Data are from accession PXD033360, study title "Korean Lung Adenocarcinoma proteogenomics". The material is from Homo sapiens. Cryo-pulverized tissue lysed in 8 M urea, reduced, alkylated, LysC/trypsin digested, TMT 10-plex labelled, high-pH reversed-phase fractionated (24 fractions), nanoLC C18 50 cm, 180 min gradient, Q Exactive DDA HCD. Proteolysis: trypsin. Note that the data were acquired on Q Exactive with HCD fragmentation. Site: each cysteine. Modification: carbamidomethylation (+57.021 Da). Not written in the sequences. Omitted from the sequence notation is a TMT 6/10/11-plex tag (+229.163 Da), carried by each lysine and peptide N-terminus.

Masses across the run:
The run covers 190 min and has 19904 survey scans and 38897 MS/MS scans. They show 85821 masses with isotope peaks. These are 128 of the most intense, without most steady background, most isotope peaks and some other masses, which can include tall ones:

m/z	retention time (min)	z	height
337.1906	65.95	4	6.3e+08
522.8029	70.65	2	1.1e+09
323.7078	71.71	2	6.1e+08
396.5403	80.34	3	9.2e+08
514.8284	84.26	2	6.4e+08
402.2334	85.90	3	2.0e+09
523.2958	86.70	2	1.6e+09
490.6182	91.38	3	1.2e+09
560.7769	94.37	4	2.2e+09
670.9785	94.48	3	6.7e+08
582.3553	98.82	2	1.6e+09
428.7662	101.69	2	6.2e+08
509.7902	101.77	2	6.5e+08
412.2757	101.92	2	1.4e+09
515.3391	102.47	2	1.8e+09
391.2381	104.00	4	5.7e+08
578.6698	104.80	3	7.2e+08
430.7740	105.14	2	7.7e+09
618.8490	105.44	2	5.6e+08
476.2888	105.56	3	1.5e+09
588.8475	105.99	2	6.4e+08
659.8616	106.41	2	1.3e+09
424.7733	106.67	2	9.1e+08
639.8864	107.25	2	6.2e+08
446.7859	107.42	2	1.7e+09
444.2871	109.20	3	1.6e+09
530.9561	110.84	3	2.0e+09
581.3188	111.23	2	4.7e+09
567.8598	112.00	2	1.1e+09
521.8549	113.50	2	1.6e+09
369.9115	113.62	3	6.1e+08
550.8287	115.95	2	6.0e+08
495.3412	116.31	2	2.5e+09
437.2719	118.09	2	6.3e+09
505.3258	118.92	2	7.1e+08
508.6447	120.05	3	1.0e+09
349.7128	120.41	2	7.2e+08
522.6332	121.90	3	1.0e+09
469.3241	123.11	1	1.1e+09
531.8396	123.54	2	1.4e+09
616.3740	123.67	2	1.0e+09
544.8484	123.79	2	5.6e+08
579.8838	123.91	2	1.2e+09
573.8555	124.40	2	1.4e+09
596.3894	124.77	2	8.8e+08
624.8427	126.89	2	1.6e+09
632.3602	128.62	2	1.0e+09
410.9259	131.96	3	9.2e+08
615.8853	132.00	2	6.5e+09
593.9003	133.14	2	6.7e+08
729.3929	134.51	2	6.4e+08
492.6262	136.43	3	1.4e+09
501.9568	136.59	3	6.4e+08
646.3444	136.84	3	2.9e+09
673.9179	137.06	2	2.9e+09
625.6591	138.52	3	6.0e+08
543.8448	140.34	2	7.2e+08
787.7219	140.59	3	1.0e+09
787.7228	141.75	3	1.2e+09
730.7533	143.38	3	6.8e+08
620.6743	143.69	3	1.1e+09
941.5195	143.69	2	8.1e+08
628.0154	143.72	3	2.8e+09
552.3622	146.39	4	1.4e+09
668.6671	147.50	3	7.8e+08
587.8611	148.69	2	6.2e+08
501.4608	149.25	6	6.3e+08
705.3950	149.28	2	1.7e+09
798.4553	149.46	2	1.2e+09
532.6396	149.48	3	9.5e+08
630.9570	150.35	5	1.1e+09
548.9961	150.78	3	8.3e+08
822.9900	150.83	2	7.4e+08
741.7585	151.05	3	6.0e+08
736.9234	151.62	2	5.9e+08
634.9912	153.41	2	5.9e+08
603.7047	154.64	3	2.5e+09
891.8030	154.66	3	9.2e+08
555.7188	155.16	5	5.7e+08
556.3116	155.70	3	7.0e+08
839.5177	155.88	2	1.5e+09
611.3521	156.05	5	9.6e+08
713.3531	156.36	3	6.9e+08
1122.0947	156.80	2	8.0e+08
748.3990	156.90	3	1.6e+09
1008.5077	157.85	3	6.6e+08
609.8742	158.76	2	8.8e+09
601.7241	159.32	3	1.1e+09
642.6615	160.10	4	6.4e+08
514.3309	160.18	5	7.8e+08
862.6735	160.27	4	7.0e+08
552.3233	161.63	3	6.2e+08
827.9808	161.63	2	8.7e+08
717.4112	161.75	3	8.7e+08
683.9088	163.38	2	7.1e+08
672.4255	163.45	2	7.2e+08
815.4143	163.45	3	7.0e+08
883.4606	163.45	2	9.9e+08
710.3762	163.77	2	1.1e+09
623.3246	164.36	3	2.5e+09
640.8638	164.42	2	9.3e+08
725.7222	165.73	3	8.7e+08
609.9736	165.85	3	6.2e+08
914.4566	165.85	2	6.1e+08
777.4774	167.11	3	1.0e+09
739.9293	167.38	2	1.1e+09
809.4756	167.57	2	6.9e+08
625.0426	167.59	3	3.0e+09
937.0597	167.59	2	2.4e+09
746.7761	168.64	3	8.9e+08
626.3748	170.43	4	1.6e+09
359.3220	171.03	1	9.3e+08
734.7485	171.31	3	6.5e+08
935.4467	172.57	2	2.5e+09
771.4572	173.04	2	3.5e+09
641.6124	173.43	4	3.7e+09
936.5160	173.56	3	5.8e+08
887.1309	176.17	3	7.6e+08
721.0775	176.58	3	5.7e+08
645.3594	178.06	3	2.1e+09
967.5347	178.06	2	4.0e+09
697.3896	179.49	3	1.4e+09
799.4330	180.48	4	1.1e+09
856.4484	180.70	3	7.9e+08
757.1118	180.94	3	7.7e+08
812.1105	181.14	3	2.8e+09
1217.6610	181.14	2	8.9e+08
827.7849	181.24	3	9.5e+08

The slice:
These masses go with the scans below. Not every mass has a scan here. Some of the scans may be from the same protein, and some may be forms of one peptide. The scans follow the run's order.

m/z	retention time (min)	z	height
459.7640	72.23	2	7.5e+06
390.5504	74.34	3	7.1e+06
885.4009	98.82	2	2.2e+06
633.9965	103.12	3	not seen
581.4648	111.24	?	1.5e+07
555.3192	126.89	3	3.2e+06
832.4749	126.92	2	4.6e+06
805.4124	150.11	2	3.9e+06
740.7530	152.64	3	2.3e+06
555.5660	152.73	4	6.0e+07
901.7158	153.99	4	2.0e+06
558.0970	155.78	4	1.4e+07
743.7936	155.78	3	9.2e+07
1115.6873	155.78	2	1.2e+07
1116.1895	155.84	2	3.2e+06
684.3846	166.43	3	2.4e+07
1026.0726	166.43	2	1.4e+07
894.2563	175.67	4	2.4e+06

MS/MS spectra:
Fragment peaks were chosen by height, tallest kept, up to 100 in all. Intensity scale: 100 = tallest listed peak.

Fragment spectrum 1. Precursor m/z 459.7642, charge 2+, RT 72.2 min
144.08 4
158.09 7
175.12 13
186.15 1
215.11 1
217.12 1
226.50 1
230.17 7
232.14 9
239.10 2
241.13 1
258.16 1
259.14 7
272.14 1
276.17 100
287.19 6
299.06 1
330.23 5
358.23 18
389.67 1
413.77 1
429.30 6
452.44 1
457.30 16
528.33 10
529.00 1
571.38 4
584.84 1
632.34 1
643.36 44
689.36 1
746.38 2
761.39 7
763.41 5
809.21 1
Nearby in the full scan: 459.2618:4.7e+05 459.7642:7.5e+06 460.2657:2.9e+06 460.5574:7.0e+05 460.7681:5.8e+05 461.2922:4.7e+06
Plausible peptides:
* GAVADTR (confidence 99%)
Identified fragments: 175.12 = y1 | 276.17 = y2 | 632.34 = y6 | 287.19 = b1 | 358.23 = b2 | 457.30 = b3 | 528.33 = b4 | 643.36 = b5 | 158.09 = y1-NH3 | 258.16 = y2-H2O | 259.14 = y2-NH3 | 330.23 = a2 | 429.30 = a3 | 230.17 = tag ion

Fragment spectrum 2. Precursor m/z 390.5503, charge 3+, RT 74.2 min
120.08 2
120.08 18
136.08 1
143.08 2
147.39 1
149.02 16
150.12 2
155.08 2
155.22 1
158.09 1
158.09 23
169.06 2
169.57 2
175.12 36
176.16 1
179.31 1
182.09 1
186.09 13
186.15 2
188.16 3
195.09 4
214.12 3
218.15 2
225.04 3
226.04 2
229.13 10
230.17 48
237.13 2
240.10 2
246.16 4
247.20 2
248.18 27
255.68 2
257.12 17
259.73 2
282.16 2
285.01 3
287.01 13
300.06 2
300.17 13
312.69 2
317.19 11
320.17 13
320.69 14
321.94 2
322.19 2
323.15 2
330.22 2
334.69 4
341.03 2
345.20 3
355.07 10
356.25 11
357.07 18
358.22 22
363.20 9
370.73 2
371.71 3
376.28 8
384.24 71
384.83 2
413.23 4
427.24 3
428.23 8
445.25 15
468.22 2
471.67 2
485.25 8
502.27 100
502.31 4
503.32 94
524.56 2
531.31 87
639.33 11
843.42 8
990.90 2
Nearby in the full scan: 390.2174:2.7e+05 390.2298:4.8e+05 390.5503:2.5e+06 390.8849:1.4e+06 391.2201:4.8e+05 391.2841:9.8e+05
Plausible peptides:
* PGFHGQAAR (confidence 99%)
Identified fragments: 175.12 = y1 | 246.16 = y2 | 317.19 = y3 | 445.25 = y4 | 502.27 = y5 | 639.33 = y6 | 320.17 = y6++ | 843.42 = y8 | 384.24 = b2 | 531.31 = b3 | 334.69 = b4++ | 363.20 = b5++ | 158.09 = y1-NH3 | 229.13 = y2-NH3 | 300.17 = y3-NH3 | 428.23 = y4-NH3 | 485.25 = y5-NH3 | 356.25 = a2 | 503.32 = a3 | 143.08 = internal AA | 186.09 = internal GQ | 195.09 = internal HG | 257.12 = internal GQA | 323.15 = internal HGQ | 120.08 = imm F | 230.17 = tag ion

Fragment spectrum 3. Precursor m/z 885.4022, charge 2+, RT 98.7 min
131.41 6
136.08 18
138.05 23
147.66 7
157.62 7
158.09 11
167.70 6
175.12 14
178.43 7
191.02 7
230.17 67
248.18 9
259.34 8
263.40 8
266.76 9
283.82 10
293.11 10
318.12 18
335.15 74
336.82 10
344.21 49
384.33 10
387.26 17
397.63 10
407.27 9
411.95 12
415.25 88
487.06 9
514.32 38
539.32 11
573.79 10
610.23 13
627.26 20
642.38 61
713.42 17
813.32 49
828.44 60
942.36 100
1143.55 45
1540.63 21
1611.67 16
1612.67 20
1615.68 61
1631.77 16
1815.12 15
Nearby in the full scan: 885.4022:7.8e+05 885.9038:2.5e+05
Plausible peptides:
* NAVQADEGEYECR (confidence 99%)
Identified fragments: 175.12 = y1 | 335.15 = y2 | 627.26 = y4 | 813.32 = y6 | 942.36 = y7 | 344.21 = b1 | 415.25 = b2 | 514.32 = b3 | 642.38 = b4 | 713.42 = b5 | 828.44 = b6 | 1143.55 = b9 | 158.09 = y1-NH3 | 318.12 = y2-NH3 | 610.23 = y4-NH3 | 387.26 = a2 | 293.11 = internal EY | 136.08 = imm Y | 230.17 = tag ion

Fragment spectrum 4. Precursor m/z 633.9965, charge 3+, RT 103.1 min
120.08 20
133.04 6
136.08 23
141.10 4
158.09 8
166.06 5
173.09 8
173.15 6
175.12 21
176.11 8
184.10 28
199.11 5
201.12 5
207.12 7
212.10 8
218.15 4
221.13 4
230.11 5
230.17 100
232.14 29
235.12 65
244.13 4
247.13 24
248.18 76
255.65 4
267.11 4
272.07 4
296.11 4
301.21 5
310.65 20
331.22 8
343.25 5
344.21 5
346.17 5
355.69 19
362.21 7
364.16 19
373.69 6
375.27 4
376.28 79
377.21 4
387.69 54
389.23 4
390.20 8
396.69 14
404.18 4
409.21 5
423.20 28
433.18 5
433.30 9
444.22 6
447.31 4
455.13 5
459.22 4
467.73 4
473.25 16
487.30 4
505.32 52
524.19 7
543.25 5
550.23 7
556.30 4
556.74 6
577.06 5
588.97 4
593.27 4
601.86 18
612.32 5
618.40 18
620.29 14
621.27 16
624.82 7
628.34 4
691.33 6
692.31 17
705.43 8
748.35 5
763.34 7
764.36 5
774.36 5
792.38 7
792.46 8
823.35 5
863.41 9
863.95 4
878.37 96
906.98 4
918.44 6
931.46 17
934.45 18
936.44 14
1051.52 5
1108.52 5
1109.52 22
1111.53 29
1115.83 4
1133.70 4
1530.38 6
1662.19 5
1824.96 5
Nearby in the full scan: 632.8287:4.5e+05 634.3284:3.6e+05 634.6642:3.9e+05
Plausible peptides:
* NEM[Oxidation]ATAASSSSLEK (confidence 99%)
Identified fragments: 376.28 = y1 | 505.32 = y2 | 618.40 = y3 | 705.43 = y4 | 792.46 = y5 | 344.21 = b1 | 473.25 = b2 | 620.29 = b3 | 691.33 = b4 | 792.38 = b5 | 863.41 = b6 | 934.45 = b7 | 1108.52 = b9 | 487.30 = y2-H2O | 556.30 = b3-CH4SO | 774.36 = b5-H2O | 230.17 = tag ion

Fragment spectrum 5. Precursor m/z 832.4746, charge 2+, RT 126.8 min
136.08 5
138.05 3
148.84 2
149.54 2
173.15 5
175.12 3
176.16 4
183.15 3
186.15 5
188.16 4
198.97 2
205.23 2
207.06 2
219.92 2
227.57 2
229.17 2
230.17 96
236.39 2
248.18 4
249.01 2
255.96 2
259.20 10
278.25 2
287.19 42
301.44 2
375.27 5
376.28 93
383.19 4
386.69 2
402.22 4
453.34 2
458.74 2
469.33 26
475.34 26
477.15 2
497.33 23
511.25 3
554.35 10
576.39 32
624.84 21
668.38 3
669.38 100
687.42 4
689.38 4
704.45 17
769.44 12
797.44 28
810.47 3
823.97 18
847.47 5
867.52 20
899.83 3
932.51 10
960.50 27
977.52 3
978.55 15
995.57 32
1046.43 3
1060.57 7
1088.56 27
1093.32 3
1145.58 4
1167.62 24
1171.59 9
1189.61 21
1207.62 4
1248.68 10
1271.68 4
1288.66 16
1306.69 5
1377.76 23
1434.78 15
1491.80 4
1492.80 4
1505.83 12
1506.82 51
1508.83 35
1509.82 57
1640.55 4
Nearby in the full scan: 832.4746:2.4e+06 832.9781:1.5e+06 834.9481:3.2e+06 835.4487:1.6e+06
Plausible peptides:
* GPLGDQYQTVK (confidence 99%)
Identified fragments: 376.28 = y1 | 475.34 = y2 | 576.39 = y3 | 704.45 = y4 | 867.52 = y5 | 995.57 = y6 | 1167.62 = y8 | 1377.76 = y10 | 689.38 = y10++ | 287.19 = b1 | 497.33 = b3 | 554.35 = b4 | 669.38 = b5 | 797.44 = b6 | 960.50 = b7 | 1088.56 = b8 | 1189.61 = b9 | 687.42 = y4-NH3 | 978.55 = y6-NH3 | 1171.59 = b9-H2O | 259.20 = a1 | 469.33 = a3 | 769.44 = a6 | 932.51 = a7 | 1060.57 = a8 | 823.97 = precursor-NH3++ | 383.19 = internal PLGD | 511.25 = internal PLGDQ | 136.08 = imm Y | 230.17 = tag ion

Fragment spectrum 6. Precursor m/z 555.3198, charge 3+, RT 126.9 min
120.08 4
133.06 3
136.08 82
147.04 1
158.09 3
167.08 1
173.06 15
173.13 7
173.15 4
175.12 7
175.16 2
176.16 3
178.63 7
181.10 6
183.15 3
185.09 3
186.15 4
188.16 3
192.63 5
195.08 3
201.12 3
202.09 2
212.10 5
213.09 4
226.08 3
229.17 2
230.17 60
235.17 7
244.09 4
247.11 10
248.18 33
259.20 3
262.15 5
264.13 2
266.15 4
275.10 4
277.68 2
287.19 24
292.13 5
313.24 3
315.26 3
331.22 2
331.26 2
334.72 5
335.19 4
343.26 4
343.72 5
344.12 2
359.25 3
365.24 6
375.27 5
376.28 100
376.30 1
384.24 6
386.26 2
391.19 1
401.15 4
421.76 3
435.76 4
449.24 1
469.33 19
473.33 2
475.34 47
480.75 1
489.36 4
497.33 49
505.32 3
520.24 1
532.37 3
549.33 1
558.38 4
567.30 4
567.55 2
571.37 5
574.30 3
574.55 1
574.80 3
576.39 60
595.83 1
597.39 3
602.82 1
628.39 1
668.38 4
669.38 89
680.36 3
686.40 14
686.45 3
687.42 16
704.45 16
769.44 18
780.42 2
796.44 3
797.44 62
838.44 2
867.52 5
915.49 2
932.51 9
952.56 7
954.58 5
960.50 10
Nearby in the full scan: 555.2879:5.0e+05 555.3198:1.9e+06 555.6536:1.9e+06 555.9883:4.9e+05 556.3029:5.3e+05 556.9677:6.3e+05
The same neutral mass as scan 5, at another charge and at about the same time. The peaks in common include that scan's b5, b6, b7, y1, y2, y3, y4 and y5.
Plausible peptides:
* GPLGDQYQTVK (confidence 99%)
Identified fragments: 376.28 = y1 | 475.34 = y2 | 576.39 = y3 | 704.45 = y4 | 867.52 = y5 | 287.19 = b1 | 384.24 = b2 | 497.33 = b3 | 669.38 = b5 | 797.44 = b6 | 960.50 = b7 | 359.25 = y1-NH3 | 558.38 = y3-H2O | 687.42 = y4-NH3 | 343.72 = y4-H2O++ | 780.42 = b6-NH3 | 259.20 = a1 | 469.33 = a3 | 769.44 = a6 | 932.51 = a7 | 173.06 = internal GD | 173.13 = internal TV-CO | 201.12 = internal TV | 244.09 = internal DQ | 264.13 = internal QY-CO | 292.13 = internal QY | 136.08 = imm Y | 230.17 = tag ion

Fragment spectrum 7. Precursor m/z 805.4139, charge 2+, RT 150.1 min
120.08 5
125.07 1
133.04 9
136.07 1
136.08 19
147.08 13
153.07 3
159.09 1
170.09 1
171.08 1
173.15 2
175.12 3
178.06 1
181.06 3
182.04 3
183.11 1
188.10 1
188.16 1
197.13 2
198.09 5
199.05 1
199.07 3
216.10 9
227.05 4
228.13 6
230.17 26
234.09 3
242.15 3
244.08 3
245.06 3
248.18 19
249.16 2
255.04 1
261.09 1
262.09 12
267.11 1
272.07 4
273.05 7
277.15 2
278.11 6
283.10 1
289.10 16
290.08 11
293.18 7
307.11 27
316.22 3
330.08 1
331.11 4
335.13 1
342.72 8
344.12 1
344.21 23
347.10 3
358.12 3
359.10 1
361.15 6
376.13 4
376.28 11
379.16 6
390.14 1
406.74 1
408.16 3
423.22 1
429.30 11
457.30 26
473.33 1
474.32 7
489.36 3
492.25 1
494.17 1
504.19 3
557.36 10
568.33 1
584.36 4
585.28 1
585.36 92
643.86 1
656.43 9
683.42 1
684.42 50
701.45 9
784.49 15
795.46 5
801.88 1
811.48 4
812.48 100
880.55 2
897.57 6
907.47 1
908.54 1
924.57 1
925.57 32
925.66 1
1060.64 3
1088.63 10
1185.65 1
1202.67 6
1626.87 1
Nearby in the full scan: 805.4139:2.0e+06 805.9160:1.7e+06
Plausible peptides:
* NLQVQIYNTCQ (confidence 99%)
Identified fragments: 147.08 = y1 | 307.11 = y2 | 408.16 = y3 | 344.21 = b1 | 457.30 = b2 | 585.36 = b3 | 684.42 = b4 | 812.48 = b5 | 925.57 = b6 | 1088.63 = b7 | 1202.67 = b8 | 289.10 = y2-H2O | 290.08 = y2-NH3 | 390.14 = y3-H2O | 504.19 = y4-H2O | 568.33 = b3-NH3 | 795.46 = b5-NH3 | 908.54 = b6-NH3 | 1185.65 = b8-NH3 | 316.22 = a1 | 429.30 = a2 | 557.36 = a3 | 656.43 = a4 | 784.49 = a5 | 897.57 = a6 | 1060.64 = a7 | 188.10 = internal NT-CO | 198.09 = internal NT-H2O | 216.10 = internal NT | 228.13 = internal QV | 234.09 = internal TC-CO | 242.15 = internal LQ | 244.08 = internal TC-H2O | 249.16 = internal IY-CO | 262.09 = internal TC | 277.15 = internal IY | 278.11 = internal YN | 358.12 = internal NTC-H2O | 361.15 = internal YNT-H2O | 376.13 = internal NTC | 379.16 = internal YNT | 492.25 = internal IYNT | 133.04 = imm C(cam) | 136.08 = imm Y | 230.17 = tag ion

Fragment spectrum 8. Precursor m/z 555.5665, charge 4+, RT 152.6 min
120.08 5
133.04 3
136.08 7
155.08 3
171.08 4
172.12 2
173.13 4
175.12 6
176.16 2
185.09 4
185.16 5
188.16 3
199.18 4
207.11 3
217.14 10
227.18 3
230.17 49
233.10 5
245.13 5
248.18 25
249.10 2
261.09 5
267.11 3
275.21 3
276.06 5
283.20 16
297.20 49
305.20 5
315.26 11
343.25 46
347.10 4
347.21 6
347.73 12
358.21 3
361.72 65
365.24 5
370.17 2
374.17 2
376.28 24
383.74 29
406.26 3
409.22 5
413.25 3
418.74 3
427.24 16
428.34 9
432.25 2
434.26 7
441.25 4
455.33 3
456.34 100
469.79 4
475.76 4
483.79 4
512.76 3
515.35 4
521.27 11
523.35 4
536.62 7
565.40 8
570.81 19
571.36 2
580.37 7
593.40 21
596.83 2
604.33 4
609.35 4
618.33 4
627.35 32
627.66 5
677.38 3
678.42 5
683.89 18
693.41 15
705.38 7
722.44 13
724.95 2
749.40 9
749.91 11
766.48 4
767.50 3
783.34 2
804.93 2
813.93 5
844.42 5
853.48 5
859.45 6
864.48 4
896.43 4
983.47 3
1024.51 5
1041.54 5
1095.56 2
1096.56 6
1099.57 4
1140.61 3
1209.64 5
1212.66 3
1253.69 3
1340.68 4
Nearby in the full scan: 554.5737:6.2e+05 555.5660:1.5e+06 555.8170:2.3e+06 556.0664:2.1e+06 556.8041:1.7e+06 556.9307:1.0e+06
Plausible peptides:
* LLHEMILVCDAYRK (confidence 99%)
Identified fragments: 376.28 = y1 | 766.48 = y4 | 383.74 = y4++ | 441.25 = y5++ | 1041.54 = y6 | 521.27 = y6++ | 1140.61 = y7 | 570.81 = y7++ | 1253.69 = y8 | 627.35 = y8++ | 683.89 = y9++ | 813.93 = y11++ | 343.25 = b1 | 456.34 = b2 | 593.40 = b3 | 297.20 = b3++ | 722.44 = b4 | 361.72 = b4++ | 853.48 = b5 | 427.24 = b5++ | 483.79 = b6++ | 515.35 = y2-NH3 | 678.42 = y3-NH3 | 864.48 = y5-NH3 | 432.25 = y5-H2O++ | 1024.51 = y6-NH3 | 512.76 = y6-NH3++ | 804.93 = y11-H2O++ | 315.26 = a1 | 428.34 = a2 | 565.40 = a3 | 199.18 = internal IL-CO | 217.14 = internal MI-CO | 227.18 = internal IL | 233.10 = internal EM-CO | 245.13 = internal MI | 249.10 = internal HE-H2O | 261.09 = internal EM | 267.11 = internal HE | 276.06 = internal CD | 347.10 = internal CDA | 358.21 = internal MIL | 374.17 = internal EMI | 133.04 = imm C(cam) | 136.08 = imm Y | 230.17 = tag ion

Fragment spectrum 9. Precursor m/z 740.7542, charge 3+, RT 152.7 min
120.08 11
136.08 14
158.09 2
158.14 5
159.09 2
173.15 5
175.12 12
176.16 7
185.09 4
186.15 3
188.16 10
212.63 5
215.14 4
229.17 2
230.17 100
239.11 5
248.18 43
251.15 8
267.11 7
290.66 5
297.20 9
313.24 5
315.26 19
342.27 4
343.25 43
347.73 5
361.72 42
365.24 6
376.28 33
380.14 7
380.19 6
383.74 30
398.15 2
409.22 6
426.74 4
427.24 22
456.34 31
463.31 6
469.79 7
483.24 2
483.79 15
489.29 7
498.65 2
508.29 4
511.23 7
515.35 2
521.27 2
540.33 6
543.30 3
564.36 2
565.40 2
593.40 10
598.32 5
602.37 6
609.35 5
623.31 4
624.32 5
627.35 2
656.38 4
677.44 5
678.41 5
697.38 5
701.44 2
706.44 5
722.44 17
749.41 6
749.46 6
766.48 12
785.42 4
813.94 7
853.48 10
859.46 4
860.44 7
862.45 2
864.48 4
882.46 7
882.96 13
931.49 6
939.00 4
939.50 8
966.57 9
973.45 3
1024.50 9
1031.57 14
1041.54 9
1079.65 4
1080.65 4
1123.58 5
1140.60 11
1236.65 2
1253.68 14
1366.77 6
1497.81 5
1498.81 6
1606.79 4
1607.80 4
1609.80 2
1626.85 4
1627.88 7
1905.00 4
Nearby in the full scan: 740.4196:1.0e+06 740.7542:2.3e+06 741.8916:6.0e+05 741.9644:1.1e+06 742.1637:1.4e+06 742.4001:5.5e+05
Plausible peptides:
* LLHEMILVCDAYRK isolated at M+1 (confidence 99%)
Identified fragments: 376.28 = y1 | 766.48 = y4 | 383.74 = y4++ | 1041.54 = y6 | 521.27 = y6++ | 1140.60 = y7 | 1253.68 = y8 | 627.35 = y8++ | 1366.77 = y9 | 1497.81 = y10 | 749.41 = y10++ | 1626.85 = y11 | 813.94 = y11++ | 882.46 = y12++ | 939.00 = y13++ | 343.25 = b1 | 456.34 = b2 | 593.40 = b3 | 297.20 = b3++ | 722.44 = b4 | 361.72 = b4++ | 853.48 = b5 | 427.24 = b5++ | 966.57 = b6 | 483.79 = b6++ | 1079.65 = b7 | 540.33 = b7++ | 515.35 = y2-NH3 | 678.41 = y3-NH3 | 749.46 = y4-NH3 | 864.48 = y5-NH3 | 1024.50 = y6-NH3 | 1123.58 = y7-NH3 | 1236.65 = y8-NH3 | 315.26 = a1 | 565.40 = a3 | 239.11 = internal HE-CO | 251.15 = internal LH | 267.11 = internal HE | 380.14 = internal HEM-H2O | 380.19 = internal LHE | 398.15 = internal HEM | 511.23 = internal LHEM | 136.08 = imm Y | 230.17 = tag ion | 882.96 = y12++ isotope | 939.50 = y13++ isotope | 1080.65 = b7 isotope | 1498.81 = y10 isotope

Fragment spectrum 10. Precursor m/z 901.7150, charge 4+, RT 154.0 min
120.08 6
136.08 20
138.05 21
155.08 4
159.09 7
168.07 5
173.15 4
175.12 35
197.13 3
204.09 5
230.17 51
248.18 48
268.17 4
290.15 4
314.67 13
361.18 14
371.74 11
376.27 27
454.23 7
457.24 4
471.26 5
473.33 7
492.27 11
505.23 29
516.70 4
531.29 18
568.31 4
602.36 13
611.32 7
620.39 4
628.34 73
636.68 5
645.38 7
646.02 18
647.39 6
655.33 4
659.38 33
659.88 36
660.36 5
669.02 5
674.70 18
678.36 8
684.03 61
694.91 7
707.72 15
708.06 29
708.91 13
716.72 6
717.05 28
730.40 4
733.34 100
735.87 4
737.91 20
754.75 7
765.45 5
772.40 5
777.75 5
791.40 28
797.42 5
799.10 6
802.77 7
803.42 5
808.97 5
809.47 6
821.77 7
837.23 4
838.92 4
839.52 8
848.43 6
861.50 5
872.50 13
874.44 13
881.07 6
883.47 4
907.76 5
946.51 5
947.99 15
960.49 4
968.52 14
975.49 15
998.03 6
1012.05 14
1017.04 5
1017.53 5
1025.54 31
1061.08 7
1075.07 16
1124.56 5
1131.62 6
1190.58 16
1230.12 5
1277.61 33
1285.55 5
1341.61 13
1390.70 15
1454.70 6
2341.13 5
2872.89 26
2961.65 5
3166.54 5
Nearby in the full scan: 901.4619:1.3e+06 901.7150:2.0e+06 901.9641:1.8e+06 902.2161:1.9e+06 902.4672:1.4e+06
Plausible peptides:
* CDIDIRKDLYANNVLSGGTTM[Oxidation]YPGIADR isolated at M+1 (confidence 99%)
Identified fragments: 175.12 = y1 | 290.15 = y2 | 361.18 = y3 | 531.29 = y5 | 628.34 = y6 | 314.67 = y6++ | 791.40 = y7 | 1341.61 = y13 | 1454.70 = y14 | 505.23 = b2 | 733.34 = b4 | 737.91 = b8++ | 492.27 = b8+++ | 968.52 = b12++ | 646.02 = b12+++ | 1025.54 = b13++ | 684.03 = b13+++ | 1075.07 = b14++ | 717.05 = b14+++ | 1131.62 = b15++ | 754.75 = b15+++ | 802.77 = b17+++ | 821.77 = b18+++ | 457.24 = y4-NH3 | 611.32 = y6-NH3 | 874.44 = y8-CH4SO | 975.49 = y9-CH4SO | 1190.58 = y12-CH4SO | 1277.61 = y13-CH4SO | 1390.70 = y14-CH4SO | 1017.04 = b13-NH3++ | 155.08 = internal PG | 268.17 = internal PGI | 454.23 = internal PGIAD | 136.08 = imm Y | 230.17 = tag ion

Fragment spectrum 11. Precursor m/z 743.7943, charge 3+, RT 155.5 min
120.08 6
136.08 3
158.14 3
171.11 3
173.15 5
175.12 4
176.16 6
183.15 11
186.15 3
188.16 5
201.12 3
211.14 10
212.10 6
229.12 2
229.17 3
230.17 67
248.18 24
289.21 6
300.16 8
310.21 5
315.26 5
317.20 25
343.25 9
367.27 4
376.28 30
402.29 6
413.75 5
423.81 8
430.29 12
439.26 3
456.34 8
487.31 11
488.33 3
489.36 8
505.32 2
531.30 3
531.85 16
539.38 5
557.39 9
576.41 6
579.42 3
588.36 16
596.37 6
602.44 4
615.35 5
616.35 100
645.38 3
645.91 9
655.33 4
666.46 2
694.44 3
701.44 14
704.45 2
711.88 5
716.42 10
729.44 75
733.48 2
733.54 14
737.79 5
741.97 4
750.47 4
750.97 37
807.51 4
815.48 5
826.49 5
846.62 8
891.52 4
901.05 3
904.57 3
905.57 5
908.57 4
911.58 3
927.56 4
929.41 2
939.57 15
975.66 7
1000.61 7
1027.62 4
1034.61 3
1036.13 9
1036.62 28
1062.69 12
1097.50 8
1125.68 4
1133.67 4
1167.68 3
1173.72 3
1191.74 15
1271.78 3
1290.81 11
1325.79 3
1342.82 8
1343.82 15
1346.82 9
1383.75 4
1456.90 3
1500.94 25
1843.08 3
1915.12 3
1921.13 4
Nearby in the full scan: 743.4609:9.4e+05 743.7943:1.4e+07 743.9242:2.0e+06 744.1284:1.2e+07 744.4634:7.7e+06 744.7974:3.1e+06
Plausible peptides:
* SLGEIPIVESEIKK (confidence 99%)
Identified fragments: 376.28 = y1 | 733.54 = y2 | 367.27 = y2++ | 846.62 = y3 | 423.81 = y3++ | 975.66 = y4 | 488.33 = y4++ | 1062.69 = y5 | 531.85 = y5++ | 1191.74 = y6 | 596.37 = y6++ | 1290.81 = y7 | 645.91 = y7++ | 1500.94 = y9 | 750.97 = y9++ | 807.51 = y10++ | 317.20 = b1 | 430.29 = b2 | 487.31 = b3 | 616.35 = b4 | 729.44 = b5 | 826.49 = b6 | 939.57 = b7 | 1167.68 = b9 | 1383.75 = b11 | 927.56 = b13++ | 1173.72 = y6-H2O | 741.97 = y9-H2O++ | 289.21 = a1 | 402.29 = a2 | 588.36 = a4 | 701.44 = a5 | 911.58 = a7 | 737.79 = precursor-H2O+++ | 171.11 = internal LG | 183.15 = internal IP-CO | 201.12 = internal VE-CO | 211.14 = internal IP | 229.12 = internal VE | 300.16 = internal LGE | 310.21 = internal PIV | 439.26 = internal PIVE | 655.33 = internal PIVESE | 230.17 = tag ion

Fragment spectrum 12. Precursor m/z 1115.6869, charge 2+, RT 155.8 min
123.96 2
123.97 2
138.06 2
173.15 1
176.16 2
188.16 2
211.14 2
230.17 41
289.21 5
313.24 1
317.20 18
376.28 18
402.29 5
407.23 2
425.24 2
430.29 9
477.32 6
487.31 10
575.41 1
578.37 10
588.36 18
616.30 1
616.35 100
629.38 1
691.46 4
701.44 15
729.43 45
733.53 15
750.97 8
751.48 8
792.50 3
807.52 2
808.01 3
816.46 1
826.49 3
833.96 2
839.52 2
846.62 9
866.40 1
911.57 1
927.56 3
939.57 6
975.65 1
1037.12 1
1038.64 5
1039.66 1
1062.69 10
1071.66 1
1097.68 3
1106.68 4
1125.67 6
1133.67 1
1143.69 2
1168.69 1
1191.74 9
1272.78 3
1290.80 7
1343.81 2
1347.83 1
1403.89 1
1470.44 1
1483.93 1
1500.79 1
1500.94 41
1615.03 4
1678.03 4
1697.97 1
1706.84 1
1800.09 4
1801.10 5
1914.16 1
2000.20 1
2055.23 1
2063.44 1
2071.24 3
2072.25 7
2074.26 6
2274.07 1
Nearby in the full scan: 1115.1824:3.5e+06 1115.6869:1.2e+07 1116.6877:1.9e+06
Plausible peptides:
* SLGEIPIVESEIKK isolated at M+1 (confidence 99%)
Identified fragments: 376.28 = y1 | 733.53 = y2 | 846.62 = y3 | 975.65 = y4 | 1062.69 = y5 | 1191.74 = y6 | 1290.80 = y7 | 1403.89 = y8 | 1500.94 = y9 | 750.97 = y9++ | 807.52 = y10++ | 1800.09 = y12 | 317.20 = b1 | 430.29 = b2 | 487.31 = b3 | 616.35 = b4 | 729.43 = b5 | 826.49 = b6 | 939.57 = b7 | 1038.64 = b8 | 927.56 = b13++ | 1272.78 = y7-H2O | 289.21 = a1 | 402.29 = a2 | 588.36 = a4 | 701.44 = a5 | 1106.68 = precursor-NH3++ | 211.14 = internal IP | 230.17 = tag ion | 751.48 = y9++ isotope | 808.01 = y10++ isotope | 1801.10 = y12 isotope

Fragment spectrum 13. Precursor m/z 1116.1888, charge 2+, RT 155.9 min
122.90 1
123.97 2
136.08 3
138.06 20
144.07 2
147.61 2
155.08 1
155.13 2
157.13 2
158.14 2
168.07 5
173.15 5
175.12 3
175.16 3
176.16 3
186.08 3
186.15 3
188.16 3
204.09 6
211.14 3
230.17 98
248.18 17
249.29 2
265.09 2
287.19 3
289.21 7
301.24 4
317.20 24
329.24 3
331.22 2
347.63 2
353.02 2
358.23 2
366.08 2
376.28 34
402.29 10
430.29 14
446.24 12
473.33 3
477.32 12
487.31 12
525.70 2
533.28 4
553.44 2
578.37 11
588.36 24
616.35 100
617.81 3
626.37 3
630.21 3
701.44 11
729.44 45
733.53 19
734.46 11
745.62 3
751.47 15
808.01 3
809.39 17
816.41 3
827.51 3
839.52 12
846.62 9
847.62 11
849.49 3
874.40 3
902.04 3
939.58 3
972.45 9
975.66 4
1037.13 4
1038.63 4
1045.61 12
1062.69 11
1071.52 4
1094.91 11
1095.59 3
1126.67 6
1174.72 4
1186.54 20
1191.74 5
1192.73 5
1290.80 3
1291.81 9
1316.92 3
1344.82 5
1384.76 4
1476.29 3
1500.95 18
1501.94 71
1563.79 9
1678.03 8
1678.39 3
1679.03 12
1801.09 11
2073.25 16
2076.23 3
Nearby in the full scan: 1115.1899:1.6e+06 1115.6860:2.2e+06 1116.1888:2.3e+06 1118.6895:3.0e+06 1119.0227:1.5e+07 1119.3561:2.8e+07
Plausible peptides:
* SLGEIPIVESEIKK isolated at M+2 (confidence 99%)
Identified fragments: 376.28 = y1 | 733.53 = y2 | 846.62 = y3 | 975.66 = y4 | 1062.69 = y5 | 1191.74 = y6 | 1290.80 = y7 | 1500.95 = y9 | 317.20 = b1 | 430.29 = b2 | 487.31 = b3 | 616.35 = b4 | 729.44 = b5 | 939.58 = b7 | 1038.63 = b8 | 1174.72 = y6-NH3 | 289.21 = a1 | 402.29 = a2 | 588.36 = a4 | 701.44 = a5 | 230.17 = tag ion | 847.62 = y3 isotope | 1291.81 = y7 isotope | 1501.94 = y9 isotope

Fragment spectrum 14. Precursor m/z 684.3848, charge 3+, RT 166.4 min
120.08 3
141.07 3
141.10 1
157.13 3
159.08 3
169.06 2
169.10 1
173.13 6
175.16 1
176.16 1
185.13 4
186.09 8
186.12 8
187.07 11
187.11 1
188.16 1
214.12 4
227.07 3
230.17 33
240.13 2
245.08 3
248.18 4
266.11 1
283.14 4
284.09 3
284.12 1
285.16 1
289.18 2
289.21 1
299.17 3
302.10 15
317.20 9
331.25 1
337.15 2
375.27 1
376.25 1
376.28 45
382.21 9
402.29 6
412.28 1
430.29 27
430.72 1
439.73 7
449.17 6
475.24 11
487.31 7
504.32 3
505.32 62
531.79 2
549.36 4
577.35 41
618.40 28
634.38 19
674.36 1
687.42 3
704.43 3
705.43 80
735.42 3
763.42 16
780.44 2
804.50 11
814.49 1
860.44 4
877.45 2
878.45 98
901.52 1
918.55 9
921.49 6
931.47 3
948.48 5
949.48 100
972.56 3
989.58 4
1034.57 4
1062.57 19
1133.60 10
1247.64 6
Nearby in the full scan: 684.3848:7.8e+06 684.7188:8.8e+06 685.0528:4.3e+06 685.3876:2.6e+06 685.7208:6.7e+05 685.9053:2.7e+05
Plausible peptides:
* SIFGEDALANVSIEK (confidence 99%)
Identified fragments: 376.28 = y1 | 505.32 = y2 | 618.40 = y3 | 705.43 = y4 | 804.50 = y5 | 918.55 = y6 | 989.58 = y7 | 317.20 = b1 | 430.29 = b2 | 577.35 = b3 | 634.38 = b4 | 763.42 = b5 | 878.45 = b6 | 949.48 = b7 | 1062.57 = b8 | 1133.60 = b9 | 1247.64 = b10 | 487.31 = y2-H2O | 687.42 = y4-H2O | 901.52 = y6-NH3 | 972.56 = y7-NH3 | 412.28 = b2-H2O | 860.44 = b6-H2O | 931.47 = b7-H2O | 289.21 = a1 | 402.29 = a2 | 549.36 = a3 | 735.42 = a5 | 921.49 = a7 | 1034.57 = a8 | 157.13 = internal AL-CO | 159.08 = internal GE-CO | 169.06 = internal GE-H2O | 169.10 = internal VS-H2O | 185.13 = internal AL | 186.09 = internal AN | 186.12 = internal NV-CO | 187.07 = internal GE | 187.11 = internal VS | 214.12 = internal NV | 227.07 = internal ED-H2O | 245.08 = internal ED | 284.09 = internal GED-H2O | 285.16 = internal ANV | 299.17 = internal LAN | 302.10 = internal GED | 449.17 = internal FGED | 120.08 = imm F | 230.17 = tag ion

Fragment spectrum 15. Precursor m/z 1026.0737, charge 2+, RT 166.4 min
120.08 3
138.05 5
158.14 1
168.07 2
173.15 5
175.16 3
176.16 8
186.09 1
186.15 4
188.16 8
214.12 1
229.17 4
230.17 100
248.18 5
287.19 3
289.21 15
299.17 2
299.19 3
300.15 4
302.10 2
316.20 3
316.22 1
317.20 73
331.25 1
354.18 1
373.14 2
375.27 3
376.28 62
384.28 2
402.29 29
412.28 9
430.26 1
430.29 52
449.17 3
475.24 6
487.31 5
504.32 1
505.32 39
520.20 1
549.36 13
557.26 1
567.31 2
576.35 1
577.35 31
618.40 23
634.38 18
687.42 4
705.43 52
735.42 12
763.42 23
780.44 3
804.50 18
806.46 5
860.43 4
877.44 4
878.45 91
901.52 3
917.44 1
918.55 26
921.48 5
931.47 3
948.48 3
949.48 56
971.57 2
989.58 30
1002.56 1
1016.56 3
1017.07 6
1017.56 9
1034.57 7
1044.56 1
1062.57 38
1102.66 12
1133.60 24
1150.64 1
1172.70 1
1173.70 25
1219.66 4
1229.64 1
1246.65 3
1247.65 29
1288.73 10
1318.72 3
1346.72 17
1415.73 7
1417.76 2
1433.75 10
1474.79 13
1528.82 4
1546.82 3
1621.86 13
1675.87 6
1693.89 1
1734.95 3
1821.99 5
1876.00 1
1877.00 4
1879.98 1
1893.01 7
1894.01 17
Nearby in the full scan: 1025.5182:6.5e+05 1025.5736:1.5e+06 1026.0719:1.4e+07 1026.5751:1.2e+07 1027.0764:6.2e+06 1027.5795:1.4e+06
The same neutral mass as scan 14, in a different charge state and at about the same time. Recurring here: scan 14's b10, y1, y2, y3, y4, y5, y6 and y7.
Plausible peptides:
* SIFGEDALANVSIEK (confidence 99%)
Identified fragments: 376.28 = y1 | 505.32 = y2 | 618.40 = y3 | 705.43 = y4 | 804.50 = y5 | 918.55 = y6 | 989.58 = y7 | 1102.66 = y8 | 1173.70 = y9 | 1288.73 = y10 | 1417.76 = y11 | 1474.79 = y12 | 1621.86 = y13 | 1734.95 = y14 | 317.20 = b1 | 430.29 = b2 | 577.35 = b3 | 634.38 = b4 | 763.42 = b5 | 878.45 = b6 | 949.48 = b7 | 1062.57 = b8 | 1133.60 = b9 | 1247.65 = b10 | 1346.72 = b11 | 1433.75 = b12 | 1546.82 = b13 | 1675.87 = b14 | 487.31 = y2-H2O | 687.42 = y4-H2O | 901.52 = y6-NH3 | 971.57 = y7-H2O | 412.28 = b2-H2O | 860.43 = b6-H2O | 931.47 = b7-H2O | 1044.56 = b8-H2O | 1229.64 = b10-H2O | 1415.73 = b12-H2O | 1528.82 = b13-H2O | 289.21 = a1 | 402.29 = a2 | 549.36 = a3 | 735.42 = a5 | 921.48 = a7 | 1034.57 = a8 | 1219.66 = a10 | 1318.72 = a11 | 1017.07 = precursor-H2O++ | 1017.56 = precursor-NH3++ | 186.09 = internal AN | 214.12 = internal NV | 299.17 = internal LAN | 300.15 = internal DAL | 302.10 = internal GED | 373.14 = internal GEDA | 449.17 = internal FGED | 120.08 = imm F | 230.17 = tag ion

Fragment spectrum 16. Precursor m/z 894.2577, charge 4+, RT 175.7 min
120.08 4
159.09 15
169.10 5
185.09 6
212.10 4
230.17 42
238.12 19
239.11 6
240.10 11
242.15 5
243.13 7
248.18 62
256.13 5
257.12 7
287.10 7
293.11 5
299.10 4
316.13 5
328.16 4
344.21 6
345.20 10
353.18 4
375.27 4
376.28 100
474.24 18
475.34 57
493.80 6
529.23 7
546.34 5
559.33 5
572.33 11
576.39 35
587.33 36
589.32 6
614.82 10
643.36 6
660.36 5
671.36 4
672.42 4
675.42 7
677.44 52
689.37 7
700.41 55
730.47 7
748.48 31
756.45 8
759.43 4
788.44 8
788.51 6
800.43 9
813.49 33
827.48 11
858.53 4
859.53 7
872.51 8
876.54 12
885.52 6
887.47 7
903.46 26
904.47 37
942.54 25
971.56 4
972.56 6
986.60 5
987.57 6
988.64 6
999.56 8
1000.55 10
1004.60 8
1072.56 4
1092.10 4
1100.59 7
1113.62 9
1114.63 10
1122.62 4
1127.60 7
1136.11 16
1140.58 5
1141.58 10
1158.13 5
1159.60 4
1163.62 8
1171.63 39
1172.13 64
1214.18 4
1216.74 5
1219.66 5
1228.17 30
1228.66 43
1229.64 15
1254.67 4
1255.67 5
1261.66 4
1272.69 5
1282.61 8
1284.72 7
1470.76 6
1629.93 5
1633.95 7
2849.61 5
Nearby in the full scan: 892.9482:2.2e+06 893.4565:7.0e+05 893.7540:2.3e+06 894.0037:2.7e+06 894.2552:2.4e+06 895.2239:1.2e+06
Plausible peptides: no peptide assigned
A peptide near this m/z would explain some peaks: NLDLDSIIAEVK, 2+, precursor 894.53. Ions: 376.28 = y1 | 475.34 = y2 | 572.33 = b3 | 675.42 = y4 | 800.43 = b5 | 887.47 = b6 | 1000.55 = b7

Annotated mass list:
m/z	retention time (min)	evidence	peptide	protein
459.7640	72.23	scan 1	GAVADTR	LAMB2
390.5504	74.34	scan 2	PGFHGQAAR	LAMB2
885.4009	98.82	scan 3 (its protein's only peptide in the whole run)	NAVQADEGEYECR	NECTIN4 (rests on one peptide)
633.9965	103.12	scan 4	NEM[Oxidation]ATAASSSSLEK	ACTC1 (or a close relative)
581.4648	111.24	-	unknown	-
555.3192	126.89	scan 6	GPLGDQYQTVK	LAMB2
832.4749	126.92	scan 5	GPLGDQYQTVK	LAMB2
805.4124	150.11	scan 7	NLQVQIYNTCQ	LAMB2
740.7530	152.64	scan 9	LLHEMILVCDAYRK isolated at M+1	COPB1
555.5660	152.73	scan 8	LLHEMILVCDAYRK	COPB1
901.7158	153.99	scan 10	CDIDIRKDLYANNVLSGGTTM[Oxidation]YPGIADR isolated at M+1	ACTC1 (or a close relative)
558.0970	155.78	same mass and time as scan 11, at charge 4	SLGEIPIVESEIKK	COPB1
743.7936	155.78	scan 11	SLGEIPIVESEIKK	COPB1
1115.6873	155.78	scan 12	SLGEIPIVESEIKK isolated at M+1	COPB1
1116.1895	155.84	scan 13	SLGEIPIVESEIKK isolated at M+2	COPB1
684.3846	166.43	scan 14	SIFGEDALANVSIEK	COPB1
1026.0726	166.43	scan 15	SIFGEDALANVSIEK	COPB1
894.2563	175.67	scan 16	unknown	-

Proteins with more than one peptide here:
- Scans 1, 2, 5, 6 and 7: 4 peptides of Laminin subunit beta-2 (LAMB2, P55268). These scans cover residues 1024-1032, 1627-1633, 1704-1714 and 1788-1798 of its 1798 residues.
- Scans 4 and 10: 2 peptides of Actin, alpha cardiac muscle 1 (ACTC1, P68032). These scans cover residues 227-240 and 287-314 of its 377 residues. Each could also come from a close relative.
- Scans 8, 9, 11, 12, 13, 14 and 15: 3 peptides of Coatomer subunit beta (COPB1, P53618). These scans cover residues 94-107, 482-495 and 899-913 of its 953 residues.